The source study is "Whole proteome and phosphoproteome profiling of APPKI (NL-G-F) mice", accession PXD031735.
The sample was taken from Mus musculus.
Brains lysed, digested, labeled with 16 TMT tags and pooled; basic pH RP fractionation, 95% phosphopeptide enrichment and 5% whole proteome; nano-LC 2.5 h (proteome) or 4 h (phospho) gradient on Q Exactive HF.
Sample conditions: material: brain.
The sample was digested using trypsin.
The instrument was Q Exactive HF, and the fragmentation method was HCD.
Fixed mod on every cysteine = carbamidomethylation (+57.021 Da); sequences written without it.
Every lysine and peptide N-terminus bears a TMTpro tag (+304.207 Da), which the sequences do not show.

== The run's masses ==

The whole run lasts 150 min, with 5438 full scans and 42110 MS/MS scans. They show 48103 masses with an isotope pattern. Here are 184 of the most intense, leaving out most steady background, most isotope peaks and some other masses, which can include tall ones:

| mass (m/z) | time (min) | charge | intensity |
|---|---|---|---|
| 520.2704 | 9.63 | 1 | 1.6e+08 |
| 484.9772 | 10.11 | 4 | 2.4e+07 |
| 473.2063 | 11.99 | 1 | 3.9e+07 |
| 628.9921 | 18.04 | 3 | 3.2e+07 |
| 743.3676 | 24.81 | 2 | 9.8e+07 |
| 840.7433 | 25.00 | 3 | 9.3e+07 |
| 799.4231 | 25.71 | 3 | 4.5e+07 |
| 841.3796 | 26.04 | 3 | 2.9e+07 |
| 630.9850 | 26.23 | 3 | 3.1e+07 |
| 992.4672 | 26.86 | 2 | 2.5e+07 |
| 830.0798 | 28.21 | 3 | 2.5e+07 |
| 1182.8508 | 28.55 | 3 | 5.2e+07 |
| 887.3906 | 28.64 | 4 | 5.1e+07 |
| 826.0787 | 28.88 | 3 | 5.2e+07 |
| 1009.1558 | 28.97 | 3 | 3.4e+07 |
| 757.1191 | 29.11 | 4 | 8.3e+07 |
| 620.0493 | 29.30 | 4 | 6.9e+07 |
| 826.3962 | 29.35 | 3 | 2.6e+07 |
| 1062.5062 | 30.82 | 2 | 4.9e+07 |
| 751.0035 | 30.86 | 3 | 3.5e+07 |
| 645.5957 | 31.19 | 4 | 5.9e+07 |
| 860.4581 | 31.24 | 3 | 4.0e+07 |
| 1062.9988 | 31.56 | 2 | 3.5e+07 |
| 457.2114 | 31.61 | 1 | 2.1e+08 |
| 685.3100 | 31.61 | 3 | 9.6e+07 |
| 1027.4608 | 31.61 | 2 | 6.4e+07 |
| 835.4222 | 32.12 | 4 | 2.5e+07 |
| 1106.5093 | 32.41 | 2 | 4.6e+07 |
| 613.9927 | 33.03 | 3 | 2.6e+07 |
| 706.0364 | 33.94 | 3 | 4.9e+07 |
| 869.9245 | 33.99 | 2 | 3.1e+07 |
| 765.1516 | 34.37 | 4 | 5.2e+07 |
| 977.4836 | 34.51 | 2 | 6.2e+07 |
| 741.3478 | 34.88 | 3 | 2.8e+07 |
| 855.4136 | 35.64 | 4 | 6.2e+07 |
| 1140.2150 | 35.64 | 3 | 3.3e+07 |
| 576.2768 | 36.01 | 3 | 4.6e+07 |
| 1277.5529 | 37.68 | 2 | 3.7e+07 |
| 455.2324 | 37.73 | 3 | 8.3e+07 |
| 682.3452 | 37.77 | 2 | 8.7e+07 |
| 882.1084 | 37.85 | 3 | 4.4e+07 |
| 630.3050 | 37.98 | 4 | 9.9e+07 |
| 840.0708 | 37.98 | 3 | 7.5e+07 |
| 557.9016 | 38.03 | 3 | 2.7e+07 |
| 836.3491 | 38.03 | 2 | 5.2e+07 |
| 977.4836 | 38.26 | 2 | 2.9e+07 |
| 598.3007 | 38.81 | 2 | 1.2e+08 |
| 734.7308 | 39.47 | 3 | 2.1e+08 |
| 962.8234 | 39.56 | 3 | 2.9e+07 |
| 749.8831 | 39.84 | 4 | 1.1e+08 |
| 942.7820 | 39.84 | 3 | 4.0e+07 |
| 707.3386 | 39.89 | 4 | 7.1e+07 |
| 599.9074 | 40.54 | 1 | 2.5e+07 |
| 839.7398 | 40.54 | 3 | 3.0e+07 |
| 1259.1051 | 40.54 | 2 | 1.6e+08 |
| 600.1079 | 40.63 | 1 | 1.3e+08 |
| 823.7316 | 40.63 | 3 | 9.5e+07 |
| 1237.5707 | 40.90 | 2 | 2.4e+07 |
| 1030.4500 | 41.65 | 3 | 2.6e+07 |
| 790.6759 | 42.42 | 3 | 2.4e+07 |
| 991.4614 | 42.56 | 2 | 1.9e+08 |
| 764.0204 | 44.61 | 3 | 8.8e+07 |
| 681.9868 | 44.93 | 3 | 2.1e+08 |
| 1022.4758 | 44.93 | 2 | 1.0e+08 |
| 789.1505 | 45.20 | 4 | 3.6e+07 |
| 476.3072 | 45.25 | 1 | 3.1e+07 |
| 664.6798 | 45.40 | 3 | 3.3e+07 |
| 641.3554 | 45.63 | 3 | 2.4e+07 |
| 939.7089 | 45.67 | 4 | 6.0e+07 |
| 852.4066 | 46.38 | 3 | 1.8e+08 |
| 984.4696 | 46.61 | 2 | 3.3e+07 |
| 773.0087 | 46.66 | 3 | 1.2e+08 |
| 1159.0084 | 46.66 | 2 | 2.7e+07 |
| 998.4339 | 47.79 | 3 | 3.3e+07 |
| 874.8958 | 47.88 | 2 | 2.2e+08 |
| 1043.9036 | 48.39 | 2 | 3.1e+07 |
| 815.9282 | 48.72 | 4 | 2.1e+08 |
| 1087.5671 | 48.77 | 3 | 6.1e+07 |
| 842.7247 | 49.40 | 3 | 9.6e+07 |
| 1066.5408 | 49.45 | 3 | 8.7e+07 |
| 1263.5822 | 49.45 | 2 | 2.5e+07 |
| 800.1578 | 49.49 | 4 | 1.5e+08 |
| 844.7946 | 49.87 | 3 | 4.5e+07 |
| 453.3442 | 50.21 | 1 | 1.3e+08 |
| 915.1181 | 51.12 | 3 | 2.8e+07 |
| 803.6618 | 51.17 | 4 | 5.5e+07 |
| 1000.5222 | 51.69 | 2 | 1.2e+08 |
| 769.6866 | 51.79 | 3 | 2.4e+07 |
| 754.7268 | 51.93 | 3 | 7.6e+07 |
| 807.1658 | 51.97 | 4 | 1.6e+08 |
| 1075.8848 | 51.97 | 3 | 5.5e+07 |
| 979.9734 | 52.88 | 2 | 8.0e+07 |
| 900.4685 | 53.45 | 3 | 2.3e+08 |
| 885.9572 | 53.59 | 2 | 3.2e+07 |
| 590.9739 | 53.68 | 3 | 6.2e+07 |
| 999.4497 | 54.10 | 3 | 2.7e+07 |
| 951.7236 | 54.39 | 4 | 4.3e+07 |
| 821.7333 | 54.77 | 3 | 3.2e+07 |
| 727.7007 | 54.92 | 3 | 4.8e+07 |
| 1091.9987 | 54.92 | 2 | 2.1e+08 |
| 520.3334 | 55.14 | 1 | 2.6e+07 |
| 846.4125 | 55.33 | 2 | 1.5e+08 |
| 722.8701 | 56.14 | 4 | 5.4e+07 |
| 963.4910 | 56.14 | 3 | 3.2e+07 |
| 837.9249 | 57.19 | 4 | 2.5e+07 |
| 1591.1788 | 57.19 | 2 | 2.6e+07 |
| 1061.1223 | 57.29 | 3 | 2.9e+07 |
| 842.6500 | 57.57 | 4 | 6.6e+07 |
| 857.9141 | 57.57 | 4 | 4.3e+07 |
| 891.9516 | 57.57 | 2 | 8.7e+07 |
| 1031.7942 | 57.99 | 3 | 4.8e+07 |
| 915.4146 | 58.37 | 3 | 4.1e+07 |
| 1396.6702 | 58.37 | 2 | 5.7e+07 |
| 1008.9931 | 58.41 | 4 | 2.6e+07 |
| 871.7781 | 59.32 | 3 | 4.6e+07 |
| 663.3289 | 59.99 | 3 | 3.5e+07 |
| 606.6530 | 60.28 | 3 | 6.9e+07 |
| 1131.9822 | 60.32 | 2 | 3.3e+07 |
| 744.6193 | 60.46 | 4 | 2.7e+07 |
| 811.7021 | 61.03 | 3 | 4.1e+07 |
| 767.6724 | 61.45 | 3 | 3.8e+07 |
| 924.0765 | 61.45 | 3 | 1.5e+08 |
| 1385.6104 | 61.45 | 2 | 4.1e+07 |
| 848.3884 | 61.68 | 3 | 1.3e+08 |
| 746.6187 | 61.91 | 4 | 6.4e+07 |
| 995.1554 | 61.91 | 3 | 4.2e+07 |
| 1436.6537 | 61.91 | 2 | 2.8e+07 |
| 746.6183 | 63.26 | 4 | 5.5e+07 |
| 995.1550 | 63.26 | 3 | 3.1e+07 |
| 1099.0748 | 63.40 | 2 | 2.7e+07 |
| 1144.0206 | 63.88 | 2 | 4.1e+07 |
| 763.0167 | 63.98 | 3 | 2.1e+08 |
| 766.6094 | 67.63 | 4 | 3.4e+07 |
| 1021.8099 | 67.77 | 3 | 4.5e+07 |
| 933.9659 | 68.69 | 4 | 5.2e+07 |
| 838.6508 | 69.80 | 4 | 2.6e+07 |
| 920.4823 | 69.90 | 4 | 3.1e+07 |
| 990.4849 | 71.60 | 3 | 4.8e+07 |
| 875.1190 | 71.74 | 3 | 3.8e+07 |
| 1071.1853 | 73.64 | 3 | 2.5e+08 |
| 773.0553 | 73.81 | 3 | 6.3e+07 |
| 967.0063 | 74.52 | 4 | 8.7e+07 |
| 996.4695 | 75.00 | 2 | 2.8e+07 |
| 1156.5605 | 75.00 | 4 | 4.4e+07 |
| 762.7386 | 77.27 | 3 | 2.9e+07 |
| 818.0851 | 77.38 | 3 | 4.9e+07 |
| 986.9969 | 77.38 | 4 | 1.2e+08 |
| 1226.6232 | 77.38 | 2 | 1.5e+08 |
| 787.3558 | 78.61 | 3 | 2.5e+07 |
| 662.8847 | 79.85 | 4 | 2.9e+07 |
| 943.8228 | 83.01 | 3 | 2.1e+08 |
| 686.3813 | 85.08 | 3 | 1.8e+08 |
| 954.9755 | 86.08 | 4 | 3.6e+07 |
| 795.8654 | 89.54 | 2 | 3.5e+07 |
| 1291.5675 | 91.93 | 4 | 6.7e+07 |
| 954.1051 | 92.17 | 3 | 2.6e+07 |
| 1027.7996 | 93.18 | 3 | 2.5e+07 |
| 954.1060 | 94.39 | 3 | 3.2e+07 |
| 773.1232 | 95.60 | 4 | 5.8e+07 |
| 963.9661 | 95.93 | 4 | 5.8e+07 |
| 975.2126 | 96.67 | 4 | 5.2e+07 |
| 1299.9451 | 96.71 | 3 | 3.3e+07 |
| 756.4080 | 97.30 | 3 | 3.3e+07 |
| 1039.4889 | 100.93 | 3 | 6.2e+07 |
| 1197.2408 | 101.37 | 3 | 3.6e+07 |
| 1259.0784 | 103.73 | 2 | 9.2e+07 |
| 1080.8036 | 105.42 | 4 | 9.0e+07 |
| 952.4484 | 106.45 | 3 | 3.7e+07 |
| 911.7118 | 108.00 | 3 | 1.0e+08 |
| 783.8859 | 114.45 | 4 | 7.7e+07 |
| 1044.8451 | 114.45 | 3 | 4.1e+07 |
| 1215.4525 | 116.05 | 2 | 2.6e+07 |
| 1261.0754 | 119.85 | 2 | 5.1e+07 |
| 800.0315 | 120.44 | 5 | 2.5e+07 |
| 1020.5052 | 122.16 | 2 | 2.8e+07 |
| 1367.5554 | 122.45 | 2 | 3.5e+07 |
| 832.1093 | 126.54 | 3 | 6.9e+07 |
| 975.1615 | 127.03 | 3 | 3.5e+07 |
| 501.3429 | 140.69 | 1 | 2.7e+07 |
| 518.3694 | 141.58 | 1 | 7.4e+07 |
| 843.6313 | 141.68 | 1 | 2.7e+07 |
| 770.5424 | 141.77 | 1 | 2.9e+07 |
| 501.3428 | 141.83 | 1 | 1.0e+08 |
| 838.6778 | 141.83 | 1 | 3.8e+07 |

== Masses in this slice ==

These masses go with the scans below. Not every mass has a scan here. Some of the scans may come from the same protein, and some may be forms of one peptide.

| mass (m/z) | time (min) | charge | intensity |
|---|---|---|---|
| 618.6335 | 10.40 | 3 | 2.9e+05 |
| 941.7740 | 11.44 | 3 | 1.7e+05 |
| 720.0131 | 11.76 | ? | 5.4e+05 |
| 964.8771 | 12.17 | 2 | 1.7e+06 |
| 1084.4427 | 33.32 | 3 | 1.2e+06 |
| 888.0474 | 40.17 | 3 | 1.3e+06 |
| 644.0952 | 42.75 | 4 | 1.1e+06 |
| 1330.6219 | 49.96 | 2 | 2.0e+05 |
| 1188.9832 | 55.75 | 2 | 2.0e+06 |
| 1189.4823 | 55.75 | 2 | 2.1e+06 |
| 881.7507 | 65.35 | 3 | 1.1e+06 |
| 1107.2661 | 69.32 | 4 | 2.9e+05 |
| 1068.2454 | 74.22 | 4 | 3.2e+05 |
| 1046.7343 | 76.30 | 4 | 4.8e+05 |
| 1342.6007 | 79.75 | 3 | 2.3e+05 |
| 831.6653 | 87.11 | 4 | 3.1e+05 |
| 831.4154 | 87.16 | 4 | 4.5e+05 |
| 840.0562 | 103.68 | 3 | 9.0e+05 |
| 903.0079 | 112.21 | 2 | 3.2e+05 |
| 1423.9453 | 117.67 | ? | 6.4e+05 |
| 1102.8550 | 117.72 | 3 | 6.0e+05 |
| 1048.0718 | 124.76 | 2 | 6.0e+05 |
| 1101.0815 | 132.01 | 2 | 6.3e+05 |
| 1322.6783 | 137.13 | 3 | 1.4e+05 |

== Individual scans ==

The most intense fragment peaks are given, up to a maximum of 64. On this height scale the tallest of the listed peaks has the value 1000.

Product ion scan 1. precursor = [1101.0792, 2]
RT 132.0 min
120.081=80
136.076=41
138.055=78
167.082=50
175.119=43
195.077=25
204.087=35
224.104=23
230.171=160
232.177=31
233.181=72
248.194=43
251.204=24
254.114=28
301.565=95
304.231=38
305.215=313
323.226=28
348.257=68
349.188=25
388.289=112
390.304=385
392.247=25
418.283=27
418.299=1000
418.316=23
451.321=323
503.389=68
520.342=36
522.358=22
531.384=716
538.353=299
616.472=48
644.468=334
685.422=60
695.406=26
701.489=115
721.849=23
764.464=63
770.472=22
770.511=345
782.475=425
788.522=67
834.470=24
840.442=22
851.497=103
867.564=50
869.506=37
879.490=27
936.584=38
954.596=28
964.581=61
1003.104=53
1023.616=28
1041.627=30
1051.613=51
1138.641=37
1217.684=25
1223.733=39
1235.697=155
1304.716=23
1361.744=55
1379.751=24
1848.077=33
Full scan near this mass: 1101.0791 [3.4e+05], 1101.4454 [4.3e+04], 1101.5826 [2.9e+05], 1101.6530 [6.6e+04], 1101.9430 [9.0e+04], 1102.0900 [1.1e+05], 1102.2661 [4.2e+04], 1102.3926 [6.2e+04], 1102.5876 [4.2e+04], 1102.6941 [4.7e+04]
Candidate: LLLGS(+79.97)PSSLS(+79.97)PFSK 98%
Source protein: BCL11 transcription factor A (Bcl11a, Q9QYE3)
Matched peaks:
- 120.08: imm. F
- 305.22: tag ion
- 390.30: a1
- 418.30: b1
- 451.32: y1
- 503.39: a2
- 520.34: y2-H2O
- 531.38: b2
- 538.35: y2
- 616.47: a3
- 644.47: b3
- 685.42: y3
- 701.49: b4
- 764.46: y4-H2O
- 770.51: b5-H3PO4
- 782.48: y4
- 851.50: y5-H3PO4
- 867.56: b6-H3PO4
- 954.60: b7-H3PO4
- 964.58: y6-H3PO4
- 1041.63: b8-H3PO4
- 1051.61: y7-H3PO4
- 1138.64: y8-H3PO4
- 1235.70: y9-H3PO4

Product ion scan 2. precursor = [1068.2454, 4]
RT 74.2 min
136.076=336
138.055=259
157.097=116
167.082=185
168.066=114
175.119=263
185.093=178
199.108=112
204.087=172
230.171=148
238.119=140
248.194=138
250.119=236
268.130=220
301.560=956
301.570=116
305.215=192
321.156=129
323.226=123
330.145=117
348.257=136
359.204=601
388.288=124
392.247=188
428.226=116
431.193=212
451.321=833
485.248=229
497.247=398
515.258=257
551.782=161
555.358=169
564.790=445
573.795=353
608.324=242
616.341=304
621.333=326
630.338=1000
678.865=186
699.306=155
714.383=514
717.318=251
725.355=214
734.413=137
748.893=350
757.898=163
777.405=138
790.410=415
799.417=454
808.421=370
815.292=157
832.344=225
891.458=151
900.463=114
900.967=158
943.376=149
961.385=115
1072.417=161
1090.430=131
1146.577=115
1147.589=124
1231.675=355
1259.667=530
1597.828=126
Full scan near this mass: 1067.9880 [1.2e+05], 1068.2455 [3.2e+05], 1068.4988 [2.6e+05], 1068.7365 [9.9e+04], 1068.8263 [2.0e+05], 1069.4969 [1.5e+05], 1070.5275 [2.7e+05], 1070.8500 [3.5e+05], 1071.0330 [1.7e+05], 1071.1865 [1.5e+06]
Candidate: SRGEHSSTLPASTPSYTSGTSPTSLSSLEEDSDSS(+79.97)PSR with an M+1 precursor 85%
Source protein: Protein bassoon (Bsn, O88737)
Matched peaks:
- 136.08: imm. Y
- 157.10: int(PS-CO)
- 167.08: int(PS-H2O)
- 175.12: y1
- 185.09: int(PS)
- 199.11: int(TP)
- 305.22: tag ion
- 359.20: y3
- 392.25: b1
- 428.23: y4-H3PO4
- 515.26: y5-H3PO4
- 564.79: b8-H2O²⁺
- 573.80: b8²⁺
- 621.33: b9-H2O²⁺
- 630.34: b9²⁺
- 678.87: b10²⁺
- 714.38: b11²⁺
- 717.32: y7-H3PO4
- 734.41: b4
- 748.89: b12-H2O²⁺
- 757.90: b12²⁺
- 799.42: b13-H2O²⁺
- 808.42: b13²⁺
- 815.29: y7
- 832.34: y8-H3PO4
- 891.46: b15-H2O²⁺
- 900.46: b15²⁺
- 900.97: b15²⁺ 13C
- 961.39: y9-H3PO4
- 1090.43: y10-H3PO4
- 1146.58: b8
- 1147.59: b8 13C
- 1231.68: a9
- 1259.67: b9
- 1597.83: b13-H2O

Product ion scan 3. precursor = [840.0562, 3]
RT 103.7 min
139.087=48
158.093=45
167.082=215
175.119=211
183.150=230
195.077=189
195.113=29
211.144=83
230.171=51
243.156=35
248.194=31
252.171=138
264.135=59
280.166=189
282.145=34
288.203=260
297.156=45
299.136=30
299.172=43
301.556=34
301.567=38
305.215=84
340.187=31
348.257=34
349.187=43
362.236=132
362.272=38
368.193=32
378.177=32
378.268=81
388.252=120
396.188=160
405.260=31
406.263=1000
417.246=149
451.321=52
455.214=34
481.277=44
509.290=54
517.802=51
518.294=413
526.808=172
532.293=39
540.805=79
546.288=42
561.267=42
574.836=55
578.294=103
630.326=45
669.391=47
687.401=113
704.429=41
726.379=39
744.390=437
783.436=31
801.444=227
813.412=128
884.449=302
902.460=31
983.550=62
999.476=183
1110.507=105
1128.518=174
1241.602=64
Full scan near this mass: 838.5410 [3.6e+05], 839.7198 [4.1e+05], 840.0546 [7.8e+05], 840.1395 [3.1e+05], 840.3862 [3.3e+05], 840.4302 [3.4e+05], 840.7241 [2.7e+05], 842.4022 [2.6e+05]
Candidate: TPPSNLS(+79.97)PIEDAS(+79.97)PTEELR with an M+1 precursor 99%
Source protein: Protein bassoon (Bsn, O88737) (or a close relative)
Matched peaks:
- 158.09: y1-NH3
- 175.12: y1
- 183.15: int(PI-CO)
- 195.11: int(PP)
- 211.14: int(PI)
- 264.14: int(PPS-H2O)
- 282.15: int(PPS)
- 288.20: y2
- 299.14: int(PSN)
- 305.22: tag ion
- 340.19: int(PIE)
- 378.27: a1
- 396.19: int(PPSN)
- 406.26: b1
- 417.25: y3
- 455.21: int(PIED)
- 546.29: y4
- 669.39: b4-H2O
- 687.40: b4
- 726.38: y6-H2O
- 744.39: y6
- 783.44: b5-H2O
- 801.44: b5
- 813.41: y7-H3PO4
- 884.45: y8-H3PO4
- 983.55: b7-H3PO4
- 999.48: y9-H3PO4
- 1128.52: y10-H3PO4
- 1241.60: y11-H3PO4

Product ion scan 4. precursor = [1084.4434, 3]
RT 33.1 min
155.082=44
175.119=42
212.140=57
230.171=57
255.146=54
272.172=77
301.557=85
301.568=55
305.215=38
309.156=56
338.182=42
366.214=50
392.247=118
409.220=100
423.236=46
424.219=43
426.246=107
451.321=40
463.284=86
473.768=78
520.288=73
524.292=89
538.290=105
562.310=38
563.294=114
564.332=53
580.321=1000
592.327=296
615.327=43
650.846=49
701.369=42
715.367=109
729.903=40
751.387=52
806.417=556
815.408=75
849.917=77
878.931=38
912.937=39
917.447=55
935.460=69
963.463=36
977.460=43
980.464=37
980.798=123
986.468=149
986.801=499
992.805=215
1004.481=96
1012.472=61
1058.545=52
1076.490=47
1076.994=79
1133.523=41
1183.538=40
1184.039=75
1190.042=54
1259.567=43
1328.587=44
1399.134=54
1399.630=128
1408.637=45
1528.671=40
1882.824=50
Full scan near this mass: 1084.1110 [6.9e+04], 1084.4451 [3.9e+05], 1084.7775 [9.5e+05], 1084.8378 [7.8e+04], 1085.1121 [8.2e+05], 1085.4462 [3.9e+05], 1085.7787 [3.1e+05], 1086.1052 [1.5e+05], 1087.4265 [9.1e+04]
Candidate: SAEPTREPGAEAES(+79.97)GS(+79.97)ES(+79.97)EPEPGPGPR 98%
Source protein: Protein unc-119 homolog A (Unc119, Q9Z2R6)
Matched peaks:
- 155.08: int(PG)
- 175.12: y1
- 255.15: y2-NH3
- 272.17: y2
- 305.22: tag ion
- 309.16: int(PGPG)
- 392.25: b1
- 409.22: y4-NH3
- 426.25: y4
- 463.28: b2
- 473.77: b6²⁺
- 538.29: b7²⁺
- 563.29: y6-NH3
- 564.33: a3
- 580.32: y6
- 592.33: b3
- 615.33: b9²⁺
- 650.85: b10²⁺
- 715.37: b11²⁺
- 806.42: y8
- 815.41: b13²⁺
- 849.92: b14-H3PO4²⁺
- 917.45: y9-H2O
- 935.46: y9
- 1004.48: y10-H3PO4
- 1058.55: b7-NH3
- 1133.52: y11-H3PO4

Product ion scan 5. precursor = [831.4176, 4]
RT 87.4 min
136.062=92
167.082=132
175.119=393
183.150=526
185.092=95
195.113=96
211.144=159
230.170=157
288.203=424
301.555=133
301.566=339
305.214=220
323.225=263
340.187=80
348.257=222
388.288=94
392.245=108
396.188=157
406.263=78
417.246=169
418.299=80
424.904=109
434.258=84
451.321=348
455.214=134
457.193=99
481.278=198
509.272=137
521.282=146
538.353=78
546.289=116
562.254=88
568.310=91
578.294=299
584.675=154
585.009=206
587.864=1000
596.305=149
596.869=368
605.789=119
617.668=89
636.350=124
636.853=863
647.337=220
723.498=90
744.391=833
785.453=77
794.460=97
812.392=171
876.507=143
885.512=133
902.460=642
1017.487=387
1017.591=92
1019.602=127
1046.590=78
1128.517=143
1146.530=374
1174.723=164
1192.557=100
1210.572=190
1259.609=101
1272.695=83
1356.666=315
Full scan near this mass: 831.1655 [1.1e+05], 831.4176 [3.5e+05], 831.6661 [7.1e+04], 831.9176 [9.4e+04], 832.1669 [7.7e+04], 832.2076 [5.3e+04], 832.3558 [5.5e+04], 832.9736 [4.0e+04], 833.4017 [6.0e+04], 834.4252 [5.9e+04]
Candidate: ERSKT(+79.97)PPSNLS(+79.97)PIEDASPTEELR with an M+1 precursor 70%; else ERS(+79.97)KTPPSNLS(+79.97)PIEDASPTEELR with an M+1 precursor 20%
Source protein: Protein bassoon (Bsn, O88737)
Matched peaks (top candidate):
- 167.08: int(PS-H2O)
- 175.12: y1
- 183.15: int(PI-CO)
- 185.09: int(PS)
- 195.11: int(PP)
- 211.14: int(PI)
- 288.20: y2
- 305.21: tag ion
- 340.19: int(PIE)
- 396.19: int(PPSN)
- 406.26: a1
- 417.25: y3
- 434.26: b1
- 455.21: int(PIED)
- 457.19: int(PTEE)
- 509.27: int(PPSNL)
- 546.29: y4
- 596.87: b5-H3PO4²⁺
- 636.85: b5-H2O²⁺
- 647.34: y5
- 744.39: y6
- 794.46: b9-H3PO4²⁺
- 902.46: y8
- 1017.49: y9
- 1128.52: y10-H2O
- 1146.53: y10
- 1259.61: y11
- 1272.70: b5-H2O
- 1356.67: y12

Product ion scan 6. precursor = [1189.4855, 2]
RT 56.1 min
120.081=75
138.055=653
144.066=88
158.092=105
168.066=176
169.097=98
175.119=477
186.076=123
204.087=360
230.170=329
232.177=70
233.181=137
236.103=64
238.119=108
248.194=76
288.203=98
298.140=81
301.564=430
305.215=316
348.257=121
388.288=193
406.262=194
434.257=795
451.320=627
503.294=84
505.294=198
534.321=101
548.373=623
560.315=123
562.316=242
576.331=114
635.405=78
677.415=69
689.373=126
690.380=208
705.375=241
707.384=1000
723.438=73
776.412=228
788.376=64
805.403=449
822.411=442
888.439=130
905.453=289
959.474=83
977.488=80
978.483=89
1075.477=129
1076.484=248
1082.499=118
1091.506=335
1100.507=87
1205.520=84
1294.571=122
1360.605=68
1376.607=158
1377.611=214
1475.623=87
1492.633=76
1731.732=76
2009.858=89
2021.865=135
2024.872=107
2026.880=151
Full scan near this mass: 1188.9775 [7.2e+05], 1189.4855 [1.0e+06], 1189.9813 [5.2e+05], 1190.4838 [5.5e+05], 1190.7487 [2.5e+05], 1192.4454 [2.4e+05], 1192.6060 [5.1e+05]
Candidate: EQQDTAES(+79.97)S(+79.97)DDFGSQLR with an M+1 precursor 90%; else EQQDT(+79.97)AES(+79.97)SDDFGSQLR with an M+1 precursor 5%
Source protein: Protein bassoon (Bsn, O88737)
Matched peaks (top candidate):
- 120.08: imm. F
- 158.09: y1-NH3
- 175.12: y1
- 288.20: y2
- 305.22: tag ion
- 406.26: a1
- 434.26: b1
- 503.29: y4
- 534.32: a2
- 560.32: y5
- 562.32: b2
- 689.37: y6-H2O
- 690.38: b3
- 707.38: y6
- 788.38: b4-NH3
- 805.40: b4
- 822.41: y7
- 888.44: b5-H2O
- 959.47: b6-H2O
- 977.49: b6
- 978.48: b6 13C

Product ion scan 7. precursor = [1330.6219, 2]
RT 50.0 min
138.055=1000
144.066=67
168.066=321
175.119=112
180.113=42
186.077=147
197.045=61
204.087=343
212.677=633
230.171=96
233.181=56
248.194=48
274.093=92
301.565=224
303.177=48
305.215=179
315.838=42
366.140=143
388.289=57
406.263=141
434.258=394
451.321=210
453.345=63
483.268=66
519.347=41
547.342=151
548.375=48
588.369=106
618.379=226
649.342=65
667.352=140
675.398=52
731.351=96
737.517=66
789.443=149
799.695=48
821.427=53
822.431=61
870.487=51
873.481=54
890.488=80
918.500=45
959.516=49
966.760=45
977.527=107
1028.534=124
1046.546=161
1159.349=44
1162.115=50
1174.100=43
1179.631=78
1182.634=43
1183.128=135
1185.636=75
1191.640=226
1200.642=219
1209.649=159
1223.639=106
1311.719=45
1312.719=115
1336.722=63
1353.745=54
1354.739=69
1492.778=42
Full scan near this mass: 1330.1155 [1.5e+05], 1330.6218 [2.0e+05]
Candidate: ELAGNTSS(+79.97)PPLS(+79.97)PGRPSPM(+15.99)QR with an M+1 precursor 70%; else ELAGNTSS(+79.97)PPLSPGRPS(+79.97)PM(+15.99)QR with an M+1 precursor 15%; else ELAGNTSSPPLS(+79.97)PGRPS(+79.97)PM(+15.99)QR with an M+1 precursor 10%
Source protein: BCL11 transcription factor A (Bcl11a, Q9QYE3)
Matched peaks (top candidate):
- 175.12: y1
- 303.18: y2
- 305.22: tag ion
- 406.26: a1
- 434.26: b1
- 483.27: y4-CH4SO
- 519.35: a2
- 547.34: b2
- 618.38: b3
- 667.35: y6-CH4SO
- 675.40: b4
- 731.35: y6
- 789.44: b5
- 890.49: b6
- 959.52: b7-H2O
- 977.53: b7
- 1046.55: b8-H3PO4
- 1223.64: y11-H3PO4
- 1353.75: b11-H3PO4
- 1354.74: b11-H3PO4 13C

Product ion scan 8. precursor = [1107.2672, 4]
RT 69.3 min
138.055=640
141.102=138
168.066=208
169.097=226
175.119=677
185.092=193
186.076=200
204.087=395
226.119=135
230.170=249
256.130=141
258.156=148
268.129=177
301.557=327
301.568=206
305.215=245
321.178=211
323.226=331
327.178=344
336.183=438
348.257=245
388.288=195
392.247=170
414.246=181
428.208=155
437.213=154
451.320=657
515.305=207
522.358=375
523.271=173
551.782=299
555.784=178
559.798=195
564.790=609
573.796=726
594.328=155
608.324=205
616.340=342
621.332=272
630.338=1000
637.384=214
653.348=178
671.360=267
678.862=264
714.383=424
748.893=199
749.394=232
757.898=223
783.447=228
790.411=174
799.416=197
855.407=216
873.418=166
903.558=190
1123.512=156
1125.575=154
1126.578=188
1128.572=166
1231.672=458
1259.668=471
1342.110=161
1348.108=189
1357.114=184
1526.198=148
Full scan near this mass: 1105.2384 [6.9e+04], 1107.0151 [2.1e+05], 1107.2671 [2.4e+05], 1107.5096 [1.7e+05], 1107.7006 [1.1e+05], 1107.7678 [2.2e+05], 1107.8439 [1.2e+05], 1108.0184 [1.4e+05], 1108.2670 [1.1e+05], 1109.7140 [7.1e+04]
Candidate: SRGEHSSTLPASTPSYTSGTSPTSLSSLEEDSDSS(+79.97)PSRR with an M+1 precursor 75%; else SRGEHSSTLPASTPSYTSGTSPTSLSSLEEDSDS(+79.97)SPSRR with an M+1 precursor 10%
Source protein: Protein bassoon (Bsn, O88737)
Matched peaks (top candidate):
- 141.10: int(PA-CO)
- 169.10: int(PA)
- 175.12: y1
- 185.09: int(PS)
- 256.13: int(PAS)
- 258.16: y4²⁺
- 305.22: tag ion
- 336.18: y6-H3PO4²⁺
- 392.25: b1
- 437.21: y8-H3PO4²⁺
- 515.31: y4
- 523.27: b7²⁺
- 564.79: b8-H2O²⁺
- 573.80: b8²⁺
- 621.33: b9-H2O²⁺
- 630.34: b9²⁺
- 671.36: y6-H3PO4
- 678.86: b10²⁺
- 714.38: b11²⁺
- 748.89: b12-H2O²⁺
- 749.39: b12-H2O²⁺ 13C
- 757.90: b12²⁺
- 799.42: b13-H2O²⁺
- 873.42: y8-H3PO4
- 1128.57: b8-H2O
- 1231.67: a9
- 1259.67: b9

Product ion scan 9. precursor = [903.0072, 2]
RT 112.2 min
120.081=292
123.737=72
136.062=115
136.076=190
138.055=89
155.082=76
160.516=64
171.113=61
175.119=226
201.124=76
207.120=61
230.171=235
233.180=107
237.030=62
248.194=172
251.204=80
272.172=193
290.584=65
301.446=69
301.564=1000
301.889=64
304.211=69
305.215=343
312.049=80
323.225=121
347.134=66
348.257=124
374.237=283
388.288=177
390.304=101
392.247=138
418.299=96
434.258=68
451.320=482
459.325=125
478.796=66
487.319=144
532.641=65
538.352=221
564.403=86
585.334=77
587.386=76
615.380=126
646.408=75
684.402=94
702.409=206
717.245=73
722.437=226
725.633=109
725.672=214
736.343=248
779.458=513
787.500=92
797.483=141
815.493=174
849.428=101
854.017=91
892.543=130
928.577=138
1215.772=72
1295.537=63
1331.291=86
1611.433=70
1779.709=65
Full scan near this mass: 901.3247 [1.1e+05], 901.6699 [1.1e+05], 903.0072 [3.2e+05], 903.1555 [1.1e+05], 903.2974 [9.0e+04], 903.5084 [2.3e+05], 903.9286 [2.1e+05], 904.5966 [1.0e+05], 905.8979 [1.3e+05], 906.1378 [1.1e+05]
Candidate: S(+79.97)LQSLLGPSSK 80%; else SLQS(+79.97)LLGPSSK 20%
Source protein: Coronin-7 (Coro7, Q9D2V7)
Matched peaks (top candidate):
- 305.22: tag ion
- 451.32: y1
- 487.32: b2-H3PO4
- 538.35: y2
- 615.38: b3-H3PO4
- 702.41: b4-H3PO4
- 722.44: y4
- 779.46: y5
- 815.49: b5-H3PO4
- 854.02: p-H3PO4²⁺
- 892.54: y6
- 928.58: b6-H3PO4

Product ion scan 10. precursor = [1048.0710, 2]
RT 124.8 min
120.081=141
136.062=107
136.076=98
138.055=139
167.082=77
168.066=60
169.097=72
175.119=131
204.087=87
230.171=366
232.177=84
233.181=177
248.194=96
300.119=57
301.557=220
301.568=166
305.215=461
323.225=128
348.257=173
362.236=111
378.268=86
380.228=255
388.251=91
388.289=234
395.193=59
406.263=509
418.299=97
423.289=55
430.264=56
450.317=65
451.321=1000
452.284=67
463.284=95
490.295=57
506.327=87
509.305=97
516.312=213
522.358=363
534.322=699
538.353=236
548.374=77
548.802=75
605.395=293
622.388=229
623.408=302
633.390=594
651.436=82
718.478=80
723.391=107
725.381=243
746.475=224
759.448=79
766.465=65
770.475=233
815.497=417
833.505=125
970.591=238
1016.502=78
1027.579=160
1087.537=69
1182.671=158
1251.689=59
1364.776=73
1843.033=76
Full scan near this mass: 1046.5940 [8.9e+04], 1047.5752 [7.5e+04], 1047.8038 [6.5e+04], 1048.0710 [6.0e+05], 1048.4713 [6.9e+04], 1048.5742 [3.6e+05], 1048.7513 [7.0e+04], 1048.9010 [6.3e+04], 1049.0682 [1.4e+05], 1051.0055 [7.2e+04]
Candidate: TQVLS(+79.97)PDSLFTAK 99%
Source protein: Afadin (Afdn, Q9QZQ1)
Matched peaks:
- 120.08: imm. F
- 300.12: int(PDS)
- 305.22: tag ion
- 378.27: a1
- 406.26: b1
- 451.32: y1
- 506.33: a2
- 516.31: b2-H2O
- 522.36: y2
- 534.32: b2
- 605.40: a3
- 623.41: y3
- 633.39: b3
- 718.48: a4
- 746.48: b4
- 770.48: y4
- 815.50: b5-H3PO4
- 970.59: y6
- 1027.58: b7-H3PO4
- 1182.67: y8
- 1251.69: y9-H3PO4
- 1364.78: y10-H3PO4

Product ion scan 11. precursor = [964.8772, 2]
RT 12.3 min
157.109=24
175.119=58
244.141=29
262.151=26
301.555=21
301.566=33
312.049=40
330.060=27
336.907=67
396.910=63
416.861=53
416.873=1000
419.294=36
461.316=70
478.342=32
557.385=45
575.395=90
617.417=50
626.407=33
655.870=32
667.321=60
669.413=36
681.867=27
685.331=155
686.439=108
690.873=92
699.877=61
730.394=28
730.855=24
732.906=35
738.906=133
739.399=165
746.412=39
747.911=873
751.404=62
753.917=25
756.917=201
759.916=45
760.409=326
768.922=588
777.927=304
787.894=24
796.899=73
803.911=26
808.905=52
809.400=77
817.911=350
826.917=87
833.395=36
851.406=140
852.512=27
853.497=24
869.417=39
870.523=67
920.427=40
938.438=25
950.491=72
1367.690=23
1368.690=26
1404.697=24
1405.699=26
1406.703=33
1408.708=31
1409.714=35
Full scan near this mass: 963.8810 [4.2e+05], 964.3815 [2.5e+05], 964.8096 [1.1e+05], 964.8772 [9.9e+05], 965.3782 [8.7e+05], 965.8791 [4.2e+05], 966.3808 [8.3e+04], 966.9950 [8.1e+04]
Candidate: unassigned

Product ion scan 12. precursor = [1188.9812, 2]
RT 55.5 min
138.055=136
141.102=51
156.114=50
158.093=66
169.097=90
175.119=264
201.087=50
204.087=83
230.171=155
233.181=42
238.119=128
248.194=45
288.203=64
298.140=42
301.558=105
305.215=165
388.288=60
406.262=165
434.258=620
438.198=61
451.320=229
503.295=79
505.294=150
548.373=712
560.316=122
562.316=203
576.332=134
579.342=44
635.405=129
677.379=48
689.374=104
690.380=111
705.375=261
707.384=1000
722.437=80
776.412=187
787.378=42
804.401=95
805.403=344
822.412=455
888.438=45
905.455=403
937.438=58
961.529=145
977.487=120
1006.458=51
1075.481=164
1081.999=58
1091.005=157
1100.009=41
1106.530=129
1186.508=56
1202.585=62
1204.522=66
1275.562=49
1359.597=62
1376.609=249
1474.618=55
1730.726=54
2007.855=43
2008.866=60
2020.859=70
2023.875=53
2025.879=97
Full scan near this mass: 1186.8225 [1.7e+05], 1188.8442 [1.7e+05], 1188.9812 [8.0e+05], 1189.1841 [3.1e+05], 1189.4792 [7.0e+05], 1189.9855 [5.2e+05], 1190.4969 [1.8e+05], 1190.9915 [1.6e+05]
Candidate: EQQDTAES(+79.97)S(+79.97)DDFGSQLR 98%
Source protein: Protein bassoon (Bsn, O88737)
Matched peaks:
- 158.09: y1-NH3
- 175.12: y1
- 201.09: int(AE)
- 288.20: y2
- 305.22: tag ion
- 406.26: a1
- 434.26: b1
- 503.30: y4
- 560.32: y5
- 562.32: b2
- 689.37: y6-H2O
- 690.38: b3
- 707.38: y6
- 804.40: y7-H2O
- 805.40: b4
- 822.41: y7
- 888.44: b5-H2O
- 937.44: y8
- 977.49: b6
- 1006.46: y9-H3PO4
- 1106.53: b7

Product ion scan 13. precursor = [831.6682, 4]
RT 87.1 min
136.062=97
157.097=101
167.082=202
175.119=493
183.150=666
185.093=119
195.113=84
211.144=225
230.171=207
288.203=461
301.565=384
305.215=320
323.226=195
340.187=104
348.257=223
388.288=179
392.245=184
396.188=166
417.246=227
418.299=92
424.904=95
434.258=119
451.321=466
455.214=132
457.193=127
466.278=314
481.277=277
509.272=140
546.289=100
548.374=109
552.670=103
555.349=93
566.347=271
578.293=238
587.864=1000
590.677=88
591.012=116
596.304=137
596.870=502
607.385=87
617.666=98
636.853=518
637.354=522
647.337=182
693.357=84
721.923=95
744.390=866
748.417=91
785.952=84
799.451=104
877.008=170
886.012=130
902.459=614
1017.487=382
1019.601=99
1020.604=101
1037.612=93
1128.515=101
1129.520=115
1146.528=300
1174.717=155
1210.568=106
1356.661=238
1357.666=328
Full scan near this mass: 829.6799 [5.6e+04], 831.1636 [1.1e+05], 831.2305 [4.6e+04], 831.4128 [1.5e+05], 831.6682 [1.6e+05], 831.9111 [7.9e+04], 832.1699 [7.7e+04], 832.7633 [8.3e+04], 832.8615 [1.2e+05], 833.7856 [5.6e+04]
Candidate: ERSKT(+79.97)PPSNLS(+79.97)PIEDASPTEELR with an M+2 precursor 70%; else ERSKT(+79.97)PPS(+79.97)NLSPIEDASPTEELR with an M+2 precursor 20%
Source protein: Protein bassoon (Bsn, O88737)
Matched peaks (top candidate):
- 157.10: int(PS-CO)
- 167.08: int(PS-H2O)
- 175.12: y1
- 183.15: int(PI-CO)
- 185.09: int(PS)
- 195.11: int(PP)
- 211.14: int(PI)
- 288.20: y2
- 305.22: tag ion
- 340.19: int(PIE)
- 396.19: int(PPSN)
- 417.25: y3
- 434.26: b1
- 455.21: int(PIED)
- 457.19: int(PTEE)
- 509.27: int(PPSNL)
- 546.29: y4
- 555.35: b4²⁺
- 596.87: b5-H3PO4²⁺
- 636.85: b5-H2O²⁺
- 637.35: b5-H2O²⁺ 13C
- 647.34: y5
- 744.39: y6
- 902.46: y8
- 1017.49: y9
- 1128.52: y10-H2O
- 1129.52: y10-H2O 13C
- 1146.53: y10
- 1356.66: y12
- 1357.67: y12 13C

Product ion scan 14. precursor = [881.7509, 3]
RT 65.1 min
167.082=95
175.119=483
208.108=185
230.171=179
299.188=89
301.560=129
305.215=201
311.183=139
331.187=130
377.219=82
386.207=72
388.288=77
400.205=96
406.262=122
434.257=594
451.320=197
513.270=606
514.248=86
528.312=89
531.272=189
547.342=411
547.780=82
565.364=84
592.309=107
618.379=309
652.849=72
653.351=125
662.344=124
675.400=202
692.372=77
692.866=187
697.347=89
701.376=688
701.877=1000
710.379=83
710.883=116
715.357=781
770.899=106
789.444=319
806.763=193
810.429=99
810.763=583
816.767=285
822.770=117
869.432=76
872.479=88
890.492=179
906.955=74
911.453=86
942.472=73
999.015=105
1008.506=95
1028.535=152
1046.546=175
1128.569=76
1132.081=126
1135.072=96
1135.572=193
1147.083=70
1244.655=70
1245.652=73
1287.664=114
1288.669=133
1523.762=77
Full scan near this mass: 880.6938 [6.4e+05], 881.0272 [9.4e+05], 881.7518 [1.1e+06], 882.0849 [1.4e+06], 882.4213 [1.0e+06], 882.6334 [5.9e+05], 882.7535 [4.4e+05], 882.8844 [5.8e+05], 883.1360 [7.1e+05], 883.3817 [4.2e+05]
Candidate: ELAGNTSS(+79.97)PPLS(+79.97)PGRPSPMQR 85%; else ELAGNTS(+79.97)SPPLS(+79.97)PGRPSPMQR 15%
Source protein: BCL11 transcription factor A (Bcl11a, Q9QYE3)
Matched peaks (top candidate):
- 175.12: y1
- 305.22: tag ion
- 311.18: int(PGR)
- 406.26: a1
- 434.26: b1
- 513.27: y9²⁺
- 514.25: y4-NH3
- 531.27: y4
- 547.34: b2
- 547.78: y10-H3PO4²⁺
- 618.38: b3
- 652.85: y12-H3PO4²⁺
- 675.40: b4
- 697.35: y6-H2O
- 701.38: y13-H3PO4²⁺
- 701.88: y13-H3PO4²⁺ 13C
- 715.36: y6
- 789.44: b5
- 872.48: b6-H2O
- 890.49: b6
- 911.45: y8-NH3
- 1008.51: y9-NH3
- 1046.55: b8-H3PO4

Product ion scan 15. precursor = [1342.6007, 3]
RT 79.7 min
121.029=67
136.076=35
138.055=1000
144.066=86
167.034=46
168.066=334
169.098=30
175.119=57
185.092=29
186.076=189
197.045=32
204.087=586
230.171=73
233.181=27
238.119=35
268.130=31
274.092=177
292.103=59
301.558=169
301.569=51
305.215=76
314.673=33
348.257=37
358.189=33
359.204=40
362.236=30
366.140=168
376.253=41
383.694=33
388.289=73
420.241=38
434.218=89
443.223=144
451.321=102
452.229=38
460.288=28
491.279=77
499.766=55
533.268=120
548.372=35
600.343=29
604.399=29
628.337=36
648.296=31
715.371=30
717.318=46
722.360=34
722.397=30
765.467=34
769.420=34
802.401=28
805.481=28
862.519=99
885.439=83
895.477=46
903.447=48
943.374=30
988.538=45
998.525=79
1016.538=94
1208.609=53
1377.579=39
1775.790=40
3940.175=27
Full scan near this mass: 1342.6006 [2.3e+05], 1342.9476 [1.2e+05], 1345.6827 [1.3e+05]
Candidate: GEHSSTLPASTPSYTSGTSPTSLSSLEEDS(+79.97)DSSPSR 80%
Source protein: Protein bassoon (Bsn, O88737), if the peptide is right
Matched peaks:
- 136.08: imm. Y
- 175.12: y1
- 305.22: tag ion
- 314.67: b3²⁺
- 358.19: b4²⁺
- 359.20: y3
- 362.24: b1
- 443.22: b6-H2O²⁺
- 452.23: b6²⁺
- 491.28: b2
- 499.77: b7-H2O²⁺
- 533.27: y5
- 600.34: a3
- 628.34: b3
- 648.30: y6
- 715.37: b4
- 717.32: y7-H3PO4
- 802.40: b5
- 885.44: b6-H2O
- 903.45: b6
- 988.54: a7
- 998.53: b7-H2O
- 1016.54: b7
- 1377.58: y13-H3PO4
- 1775.79: y17-H3PO4

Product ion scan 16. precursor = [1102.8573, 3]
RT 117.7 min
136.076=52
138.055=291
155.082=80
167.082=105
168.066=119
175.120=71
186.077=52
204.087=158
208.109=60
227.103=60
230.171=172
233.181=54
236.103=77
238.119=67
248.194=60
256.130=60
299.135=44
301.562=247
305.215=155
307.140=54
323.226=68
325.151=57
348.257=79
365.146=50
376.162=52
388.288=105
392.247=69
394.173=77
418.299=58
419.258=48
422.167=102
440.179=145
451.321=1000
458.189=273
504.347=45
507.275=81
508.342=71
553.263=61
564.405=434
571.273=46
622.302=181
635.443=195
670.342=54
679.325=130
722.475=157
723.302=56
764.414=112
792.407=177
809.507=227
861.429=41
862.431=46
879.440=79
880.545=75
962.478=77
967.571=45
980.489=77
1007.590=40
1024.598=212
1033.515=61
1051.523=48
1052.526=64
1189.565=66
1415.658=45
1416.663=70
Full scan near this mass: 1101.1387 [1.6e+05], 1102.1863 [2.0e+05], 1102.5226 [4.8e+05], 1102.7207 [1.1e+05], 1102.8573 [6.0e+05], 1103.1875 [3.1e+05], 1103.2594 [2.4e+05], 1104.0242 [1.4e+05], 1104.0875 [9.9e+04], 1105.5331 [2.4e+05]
Candidate: SDDGLSTAS(+79.97)S(+79.97)PEPGTSDLVGSASSALK with an M+2 precursor 40%; else SDDGLSTASS(+79.97)PEPGTS(+79.97)DLVGSASSALK with an M+2 precursor 25%; else SDDGLSTASS(+79.97)PEPGT(+79.97)SDLVGSASSALK with an M+2 precursor 20%; else SDDGLSTAS(+79.97)SPEPGTS(+79.97)DLVGSASSALK with an M+2 precursor 5%
Source protein: BCL11 transcription factor A (Bcl11a, Q9QYE3)
Matched peaks (top candidate):
- 155.08: int(PG)
- 227.10: int(PE)
- 238.12: int(PGT-H2O)
- 256.13: int(PGT)
- 305.22: tag ion
- 392.25: b1
- 451.32: y1
- 458.19: int(PGTSD)
- 507.28: b2
- 564.41: y2
- 571.27: int(PGTSDL)
- 622.30: b3
- 635.44: y3
- 679.33: b4
- 722.48: y4
- 764.41: a5
- 792.41: b5
- 809.51: y5
- 861.43: b6-H2O
- 862.43: b6-H2O 13C
- 879.44: b6
- 880.55: y6
- 962.48: b7-H2O
- 967.57: y7
- 980.49: b7
- 1024.60: y8
- 1033.52: b8-H2O
- 1051.52: b8
- 1052.53: b8 13C

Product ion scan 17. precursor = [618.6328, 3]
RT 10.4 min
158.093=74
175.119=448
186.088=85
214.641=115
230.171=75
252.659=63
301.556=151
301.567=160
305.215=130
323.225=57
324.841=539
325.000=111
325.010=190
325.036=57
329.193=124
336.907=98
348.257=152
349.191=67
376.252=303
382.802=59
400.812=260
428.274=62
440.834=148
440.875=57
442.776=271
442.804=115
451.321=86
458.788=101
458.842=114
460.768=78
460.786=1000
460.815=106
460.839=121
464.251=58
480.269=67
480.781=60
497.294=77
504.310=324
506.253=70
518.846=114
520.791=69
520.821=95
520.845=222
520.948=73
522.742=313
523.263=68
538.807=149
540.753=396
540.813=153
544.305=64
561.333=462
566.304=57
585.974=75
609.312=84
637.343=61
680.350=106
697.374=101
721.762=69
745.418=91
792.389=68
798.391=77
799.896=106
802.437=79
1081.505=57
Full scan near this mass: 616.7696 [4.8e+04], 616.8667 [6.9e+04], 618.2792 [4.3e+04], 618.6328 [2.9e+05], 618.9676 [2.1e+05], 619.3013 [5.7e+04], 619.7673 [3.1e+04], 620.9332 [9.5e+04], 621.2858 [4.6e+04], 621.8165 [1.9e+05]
Candidate: AQGPSGQEAES(+79.97)PRR 99%
Source protein: Protein bassoon (Bsn, O88737)
Matched peaks:
- 158.09: y1-NH3
- 175.12: y1
- 214.64: y3²⁺
- 305.22: tag ion
- 348.26: a1
- 349.19: y6-H3PO4²⁺
- 376.25: b1
- 428.27: y3
- 497.29: y4-H3PO4
- 504.31: b2
- 506.25: y9-H3PO4²⁺
- 544.31: b3-NH3
- 561.33: b3
- 585.97: p-H3PO4³⁺
- 697.37: y6-H3PO4
- 745.42: b5
- 802.44: b6

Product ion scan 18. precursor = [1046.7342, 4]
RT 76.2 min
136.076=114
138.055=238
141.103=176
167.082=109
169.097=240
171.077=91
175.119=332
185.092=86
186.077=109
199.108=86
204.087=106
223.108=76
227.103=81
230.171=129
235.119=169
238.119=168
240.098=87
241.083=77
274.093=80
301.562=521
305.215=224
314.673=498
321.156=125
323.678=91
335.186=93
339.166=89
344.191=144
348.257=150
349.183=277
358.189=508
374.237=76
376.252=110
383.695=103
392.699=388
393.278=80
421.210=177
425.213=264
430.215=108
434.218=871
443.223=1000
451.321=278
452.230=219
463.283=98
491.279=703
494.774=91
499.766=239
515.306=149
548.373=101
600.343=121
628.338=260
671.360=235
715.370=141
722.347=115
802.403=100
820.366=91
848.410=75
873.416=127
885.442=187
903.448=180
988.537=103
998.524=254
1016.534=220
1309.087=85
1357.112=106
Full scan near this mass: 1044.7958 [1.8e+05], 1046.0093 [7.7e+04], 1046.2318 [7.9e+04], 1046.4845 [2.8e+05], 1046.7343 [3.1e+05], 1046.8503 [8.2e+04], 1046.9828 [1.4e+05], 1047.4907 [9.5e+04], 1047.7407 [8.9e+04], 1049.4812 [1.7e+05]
Candidate: GEHSSTLPASTPSYTSGTSPTSLSSLEEDSDSS(+79.97)PSRR with an M+2 precursor 60%; else GEHSSTLPASTPSYTSGTSPTSLSSLEEDSDS(+79.97)SPSRR with an M+2 precursor 20%
Source protein: Protein bassoon (Bsn, O88737), if the peptide is right
Matched peaks (top candidate):
- 136.08: imm. Y
- 141.10: int(PA-CO)
- 167.08: int(PS-H2O)
- 169.10: int(PA)
- 175.12: y1
- 185.09: int(PS)
- 199.11: int(TP)
- 305.22: tag ion
- 314.67: b3²⁺
- 349.18: b4-H2O²⁺
- 358.19: b4²⁺
- 392.70: b5-H2O²⁺
- 443.22: b6-H2O²⁺
- 452.23: b6²⁺
- 463.28: a2
- 491.28: b2
- 499.77: b7-H2O²⁺
- 515.31: y4
- 600.34: a3
- 628.34: b3
- 671.36: y6-H3PO4
- 715.37: b4
- 802.40: b5
- 873.42: y8-H3PO4
- 885.44: b6-H2O
- 903.45: b6
- 988.54: a7
- 998.52: b7-H2O
- 1016.53: b7

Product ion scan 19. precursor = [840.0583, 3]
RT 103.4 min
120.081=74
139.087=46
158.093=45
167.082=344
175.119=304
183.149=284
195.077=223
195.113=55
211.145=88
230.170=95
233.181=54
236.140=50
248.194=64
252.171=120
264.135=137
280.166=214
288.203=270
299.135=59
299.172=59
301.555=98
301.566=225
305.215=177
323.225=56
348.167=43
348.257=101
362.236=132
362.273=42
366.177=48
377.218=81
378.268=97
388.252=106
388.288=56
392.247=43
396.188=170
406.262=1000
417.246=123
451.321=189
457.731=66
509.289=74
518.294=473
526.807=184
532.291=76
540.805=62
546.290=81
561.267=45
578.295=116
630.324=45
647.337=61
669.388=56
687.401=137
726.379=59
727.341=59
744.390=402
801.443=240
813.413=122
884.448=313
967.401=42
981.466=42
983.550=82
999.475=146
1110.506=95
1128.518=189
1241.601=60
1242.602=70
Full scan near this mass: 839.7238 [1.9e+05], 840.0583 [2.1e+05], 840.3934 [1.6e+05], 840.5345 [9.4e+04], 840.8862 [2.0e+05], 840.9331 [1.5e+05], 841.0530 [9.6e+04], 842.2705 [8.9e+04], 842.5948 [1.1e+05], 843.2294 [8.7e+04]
Candidate: TPPSNLS(+79.97)PIEDAS(+79.97)PTEELR with an M+1 precursor 98%
Source protein: Protein bassoon (Bsn, O88737) (or a close relative)
Matched peaks:
- 158.09: y1-NH3
- 175.12: y1
- 183.15: int(PI-CO)
- 195.11: int(PP)
- 211.15: int(PI)
- 288.20: y2
- 299.14: int(PSN)
- 305.22: tag ion
- 378.27: a1
- 396.19: int(PPSN)
- 406.26: b1
- 417.25: y3
- 546.29: y4
- 647.34: y5
- 669.39: b4-H2O
- 687.40: b4
- 726.38: y6-H2O
- 744.39: y6
- 801.44: b5
- 813.41: y7-H3PO4
- 884.45: y8-H3PO4
- 983.55: b7-H3PO4
- 999.48: y9-H3PO4
- 1128.52: y10-H3PO4
- 1241.60: y11-H3PO4
- 1242.60: y11-H3PO4 13C

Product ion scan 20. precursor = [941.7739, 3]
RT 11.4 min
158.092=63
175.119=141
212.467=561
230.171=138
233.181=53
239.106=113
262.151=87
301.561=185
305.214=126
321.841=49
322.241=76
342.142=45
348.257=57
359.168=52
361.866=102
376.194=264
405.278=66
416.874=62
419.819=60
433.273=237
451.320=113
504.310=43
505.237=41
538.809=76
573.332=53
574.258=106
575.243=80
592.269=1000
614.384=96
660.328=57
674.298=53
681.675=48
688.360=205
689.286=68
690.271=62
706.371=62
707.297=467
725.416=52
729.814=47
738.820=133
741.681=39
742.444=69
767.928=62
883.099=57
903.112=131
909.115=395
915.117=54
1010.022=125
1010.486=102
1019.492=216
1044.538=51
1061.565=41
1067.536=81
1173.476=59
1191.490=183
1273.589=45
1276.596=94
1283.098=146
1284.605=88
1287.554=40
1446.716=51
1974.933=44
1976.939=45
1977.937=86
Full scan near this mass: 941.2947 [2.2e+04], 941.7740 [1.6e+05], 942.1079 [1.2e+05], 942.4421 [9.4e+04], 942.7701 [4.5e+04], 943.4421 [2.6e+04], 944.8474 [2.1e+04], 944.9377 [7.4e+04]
Candidate: QAS(+79.97)DKEERPSQGDDSENSR 99%
Source protein: Afadin (Afdn, Q9QZQ1)
Matched peaks:
- 158.09: y1-NH3
- 175.12: y1
- 262.15: y2
- 305.21: tag ion
- 359.17: y3-NH3
- 376.19: y3
- 405.28: a1
- 433.27: b1
- 504.31: b2
- 505.24: y4
- 573.33: b3-H3PO4
- 574.26: y5-H2O
- 575.24: y5-NH3
- 592.27: y5
- 674.30: y12²⁺
- 688.36: b4-H3PO4
- 689.29: y6-H2O
- 690.27: y6-NH3
- 707.30: y6
- 729.81: y13-H2O²⁺
- 738.82: y13²⁺
- 767.93: b8-H3PO4²⁺
- 909.12: p-H3PO4³⁺
- 1010.02: b13-H3PO4²⁺
- 1010.49: y15-H2O²⁺
- 1019.49: y15²⁺
- 1067.54: b14-H3PO4²⁺
- 1173.48: y11-H2O
- 1191.49: y11

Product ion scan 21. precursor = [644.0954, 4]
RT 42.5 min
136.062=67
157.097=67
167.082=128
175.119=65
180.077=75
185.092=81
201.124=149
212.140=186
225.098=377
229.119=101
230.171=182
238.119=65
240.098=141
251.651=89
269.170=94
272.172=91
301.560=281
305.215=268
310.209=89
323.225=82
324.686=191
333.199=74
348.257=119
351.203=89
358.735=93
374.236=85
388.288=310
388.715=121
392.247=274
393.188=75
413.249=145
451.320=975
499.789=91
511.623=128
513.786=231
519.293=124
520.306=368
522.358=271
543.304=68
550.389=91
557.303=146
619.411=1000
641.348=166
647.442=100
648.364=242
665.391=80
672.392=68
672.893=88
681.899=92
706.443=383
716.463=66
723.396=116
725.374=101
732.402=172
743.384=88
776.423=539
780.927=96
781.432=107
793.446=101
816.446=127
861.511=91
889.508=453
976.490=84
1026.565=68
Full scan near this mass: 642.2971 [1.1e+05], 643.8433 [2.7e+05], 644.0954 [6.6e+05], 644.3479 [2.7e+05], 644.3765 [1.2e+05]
Candidate: SQQQLHSPALS(+79.97)PAHSPAK with an M+1 precursor 98%
Source protein: Protein bassoon (Bsn, O88737)
Matched peaks:
- 157.10: int(SP-CO)
- 167.08: int(SP-H2O)
- 185.09: int(SP)
- 225.10: int(HS)
- 305.22: tag ion
- 310.21: y3²⁺
- 392.25: b1
- 393.19: int(HSPA)
- 413.25: y5-H2O²⁺
- 451.32: y1
- 513.79: b6²⁺
- 520.31: b2
- 522.36: y2
- 557.30: b7²⁺
- 619.41: y3
- 641.35: b9²⁺
- 648.36: b3
- 706.44: y4
- 732.40: b11-H3PO4²⁺
- 776.42: b4
- 780.93: b12-H3PO4²⁺
- 781.43: b12-H3PO4²⁺ 13C
- 793.45: y13-H3PO4²⁺
- 816.45: b13-H3PO4²⁺
- 861.51: a5
- 889.51: b5
- 1026.57: b6

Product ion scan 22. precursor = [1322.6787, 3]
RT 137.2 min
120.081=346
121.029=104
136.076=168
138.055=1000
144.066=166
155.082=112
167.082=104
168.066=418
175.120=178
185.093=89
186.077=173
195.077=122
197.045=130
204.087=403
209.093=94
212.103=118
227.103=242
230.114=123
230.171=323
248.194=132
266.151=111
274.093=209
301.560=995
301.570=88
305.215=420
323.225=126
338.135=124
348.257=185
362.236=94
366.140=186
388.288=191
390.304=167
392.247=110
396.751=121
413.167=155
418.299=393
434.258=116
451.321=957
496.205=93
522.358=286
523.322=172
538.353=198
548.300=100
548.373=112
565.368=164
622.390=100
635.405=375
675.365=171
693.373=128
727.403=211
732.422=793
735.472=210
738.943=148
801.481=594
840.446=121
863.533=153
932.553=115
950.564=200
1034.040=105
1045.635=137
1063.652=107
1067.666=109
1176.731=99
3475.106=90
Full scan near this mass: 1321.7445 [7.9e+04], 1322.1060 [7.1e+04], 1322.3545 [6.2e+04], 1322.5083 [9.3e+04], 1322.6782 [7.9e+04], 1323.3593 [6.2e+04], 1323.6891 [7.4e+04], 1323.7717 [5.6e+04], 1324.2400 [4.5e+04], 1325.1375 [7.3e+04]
Candidate: LFGLGASLLTQASTLM(+15.99)SVQPEADTQGQPS(+79.97)PSK with an M+2 precursor 90%
Source protein: Protein bassoon (Bsn, O88737)
Matched peaks:
- 120.08: imm. F
- 305.22: tag ion
- 390.30: a1
- 413.17: int(PEAD)
- 418.30: b1
- 451.32: y1
- 538.35: y2
- 565.37: b2
- 622.39: b3
- 635.41: y3
- 735.47: b4
- 801.48: y5-H3PO4
- 863.53: b6
- 932.55: b7-H2O
- 950.56: b7
- 1045.64: b8-H2O
- 1063.65: b8
- 1176.73: b9

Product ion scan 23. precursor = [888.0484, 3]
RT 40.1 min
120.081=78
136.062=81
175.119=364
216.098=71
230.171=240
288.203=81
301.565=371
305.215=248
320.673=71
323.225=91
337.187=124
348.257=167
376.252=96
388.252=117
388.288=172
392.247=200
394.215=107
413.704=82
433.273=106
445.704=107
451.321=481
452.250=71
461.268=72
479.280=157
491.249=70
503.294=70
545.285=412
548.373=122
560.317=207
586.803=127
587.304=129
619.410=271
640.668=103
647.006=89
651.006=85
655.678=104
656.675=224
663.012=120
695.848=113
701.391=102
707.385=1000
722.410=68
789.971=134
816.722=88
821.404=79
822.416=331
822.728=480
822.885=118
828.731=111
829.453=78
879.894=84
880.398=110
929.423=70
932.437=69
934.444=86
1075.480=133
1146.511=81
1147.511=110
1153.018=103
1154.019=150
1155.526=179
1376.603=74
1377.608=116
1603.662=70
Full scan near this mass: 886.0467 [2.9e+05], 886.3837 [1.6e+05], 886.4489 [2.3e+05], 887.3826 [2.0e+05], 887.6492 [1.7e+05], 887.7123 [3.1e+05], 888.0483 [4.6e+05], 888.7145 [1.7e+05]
Candidate: QREQQDT(+79.97)AES(+79.97)SDDFGSQLR with an M+1 precursor 35%; else QREQQDT(+79.97)AESS(+79.97)DDFGSQLR with an M+1 precursor 35%; else QREQQDTAES(+79.97)S(+79.97)DDFGSQLR with an M+1 precursor 30%
Source protein: Protein bassoon (Bsn, O88737)
Matched peaks (top candidate):
- 120.08: imm. F
- 175.12: y1
- 288.20: y2
- 305.22: tag ion
- 433.27: b1
- 503.29: y4
- 545.29: b6²⁺
- 560.32: y5
- 586.80: b7-H3PO4²⁺
- 587.30: b7-H3PO4²⁺ 13C
- 701.39: b3-NH3
- 707.39: y6
- 822.42: y7
- 829.45: b4-NH3

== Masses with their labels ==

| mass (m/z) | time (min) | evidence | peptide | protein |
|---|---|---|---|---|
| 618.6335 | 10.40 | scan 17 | AQGPSGQEAES(+79.97)PRR | Bsn |
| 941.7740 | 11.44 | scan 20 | QAS(+79.97)DKEERPSQGDDSENSR | Afdn |
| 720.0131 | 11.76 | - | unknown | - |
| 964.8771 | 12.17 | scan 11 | unknown | - |
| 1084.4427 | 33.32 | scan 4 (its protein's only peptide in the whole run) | SAEPTREPGAEAES(+79.97)GS(+79.97)ES(+79.97)EPEPGPGPR | Unc119 (rests on one peptide) |
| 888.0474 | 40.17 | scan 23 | QREQQDT(+79.97)AES(+79.97)SDDFGSQLR with an M+1 precursor (site uncertain) | Bsn |
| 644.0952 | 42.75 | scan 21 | SQQQLHSPALS(+79.97)PAHSPAK with an M+1 precursor | Bsn |
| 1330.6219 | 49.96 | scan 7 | ELAGNTSS(+79.97)PPLS(+79.97)PGRPSPM(+15.99)QR with an M+1 precursor (site uncertain) | Bcl11a |
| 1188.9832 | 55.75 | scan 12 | EQQDTAES(+79.97)S(+79.97)DDFGSQLR | Bsn |
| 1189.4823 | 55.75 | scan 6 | EQQDTAES(+79.97)S(+79.97)DDFGSQLR with an M+1 precursor (site uncertain) | Bsn |
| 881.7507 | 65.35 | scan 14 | ELAGNTSS(+79.97)PPLS(+79.97)PGRPSPMQR (site uncertain) | Bcl11a |
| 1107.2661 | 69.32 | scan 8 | SRGEHSSTLPASTPSYTSGTSPTSLSSLEEDSDSS(+79.97)PSRR with an M+1 precursor (site uncertain) | Bsn |
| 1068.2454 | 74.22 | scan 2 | SRGEHSSTLPASTPSYTSGTSPTSLSSLEEDSDSS(+79.97)PSR with an M+1 precursor | Bsn |
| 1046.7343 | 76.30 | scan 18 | GEHSSTLPASTPSYTSGTSPTSLSSLEEDSDSS(+79.97)PSRR with an M+2 precursor (uncertain) | Bsn, if the peptide is right |
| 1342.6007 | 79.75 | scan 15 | GEHSSTLPASTPSYTSGTSPTSLSSLEEDS(+79.97)DSSPSR (uncertain) | Bsn, if the peptide is right |
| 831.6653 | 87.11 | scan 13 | ERSKT(+79.97)PPSNLS(+79.97)PIEDASPTEELR with an M+2 precursor (site uncertain) | Bsn |
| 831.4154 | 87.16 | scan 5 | ERSKT(+79.97)PPSNLS(+79.97)PIEDASPTEELR with an M+1 precursor (site uncertain) | Bsn |
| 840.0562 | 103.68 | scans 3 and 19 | TPPSNLS(+79.97)PIEDAS(+79.97)PTEELR with an M+1 precursor | Bsn (or a close relative) |
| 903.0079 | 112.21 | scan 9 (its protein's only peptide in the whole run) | S(+79.97)LQSLLGPSSK (site uncertain) | Coro7 (rests on one peptide) |
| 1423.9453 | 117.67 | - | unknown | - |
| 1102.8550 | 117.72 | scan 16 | SDDGLSTAS(+79.97)S(+79.97)PEPGTSDLVGSASSALK with an M+2 precursor (site uncertain) | Bcl11a |
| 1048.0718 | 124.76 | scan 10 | TQVLS(+79.97)PDSLFTAK | Afdn |
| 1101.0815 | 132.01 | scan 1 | LLLGS(+79.97)PSSLS(+79.97)PFSK | Bcl11a |
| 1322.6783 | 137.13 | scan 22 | LFGLGASLLTQASTLM(+15.99)SVQPEADTQGQPS(+79.97)PSK with an M+2 precursor | Bsn |

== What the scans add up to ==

- Scans 1, 7, 14 and 16: 3 peptides of BCL11 transcription factor A (Bcl11a, Q9QYE3). These scans cover residues 321-341, 438-464 and 621-634 of its 835 residues.
- Scans 2, 3, 5, 6, 8, 12, 13, 17, 19, 21, 22 and 23: 9 peptides of Protein bassoon (Bsn, O88737). These scans cover residues 111-124, 235-252, 348-379, 808-826, 985-1023 and 1098-1120 of its 3942 residues. 1 of the peptides could also come from a close relative. Scans 15 and 18 may belong here too.
- Scans 10 and 20: 2 peptides of Afadin (Afdn, Q9QZQ1). These scans cover residues 179-197 and 1715-1727 of its 1820 residues.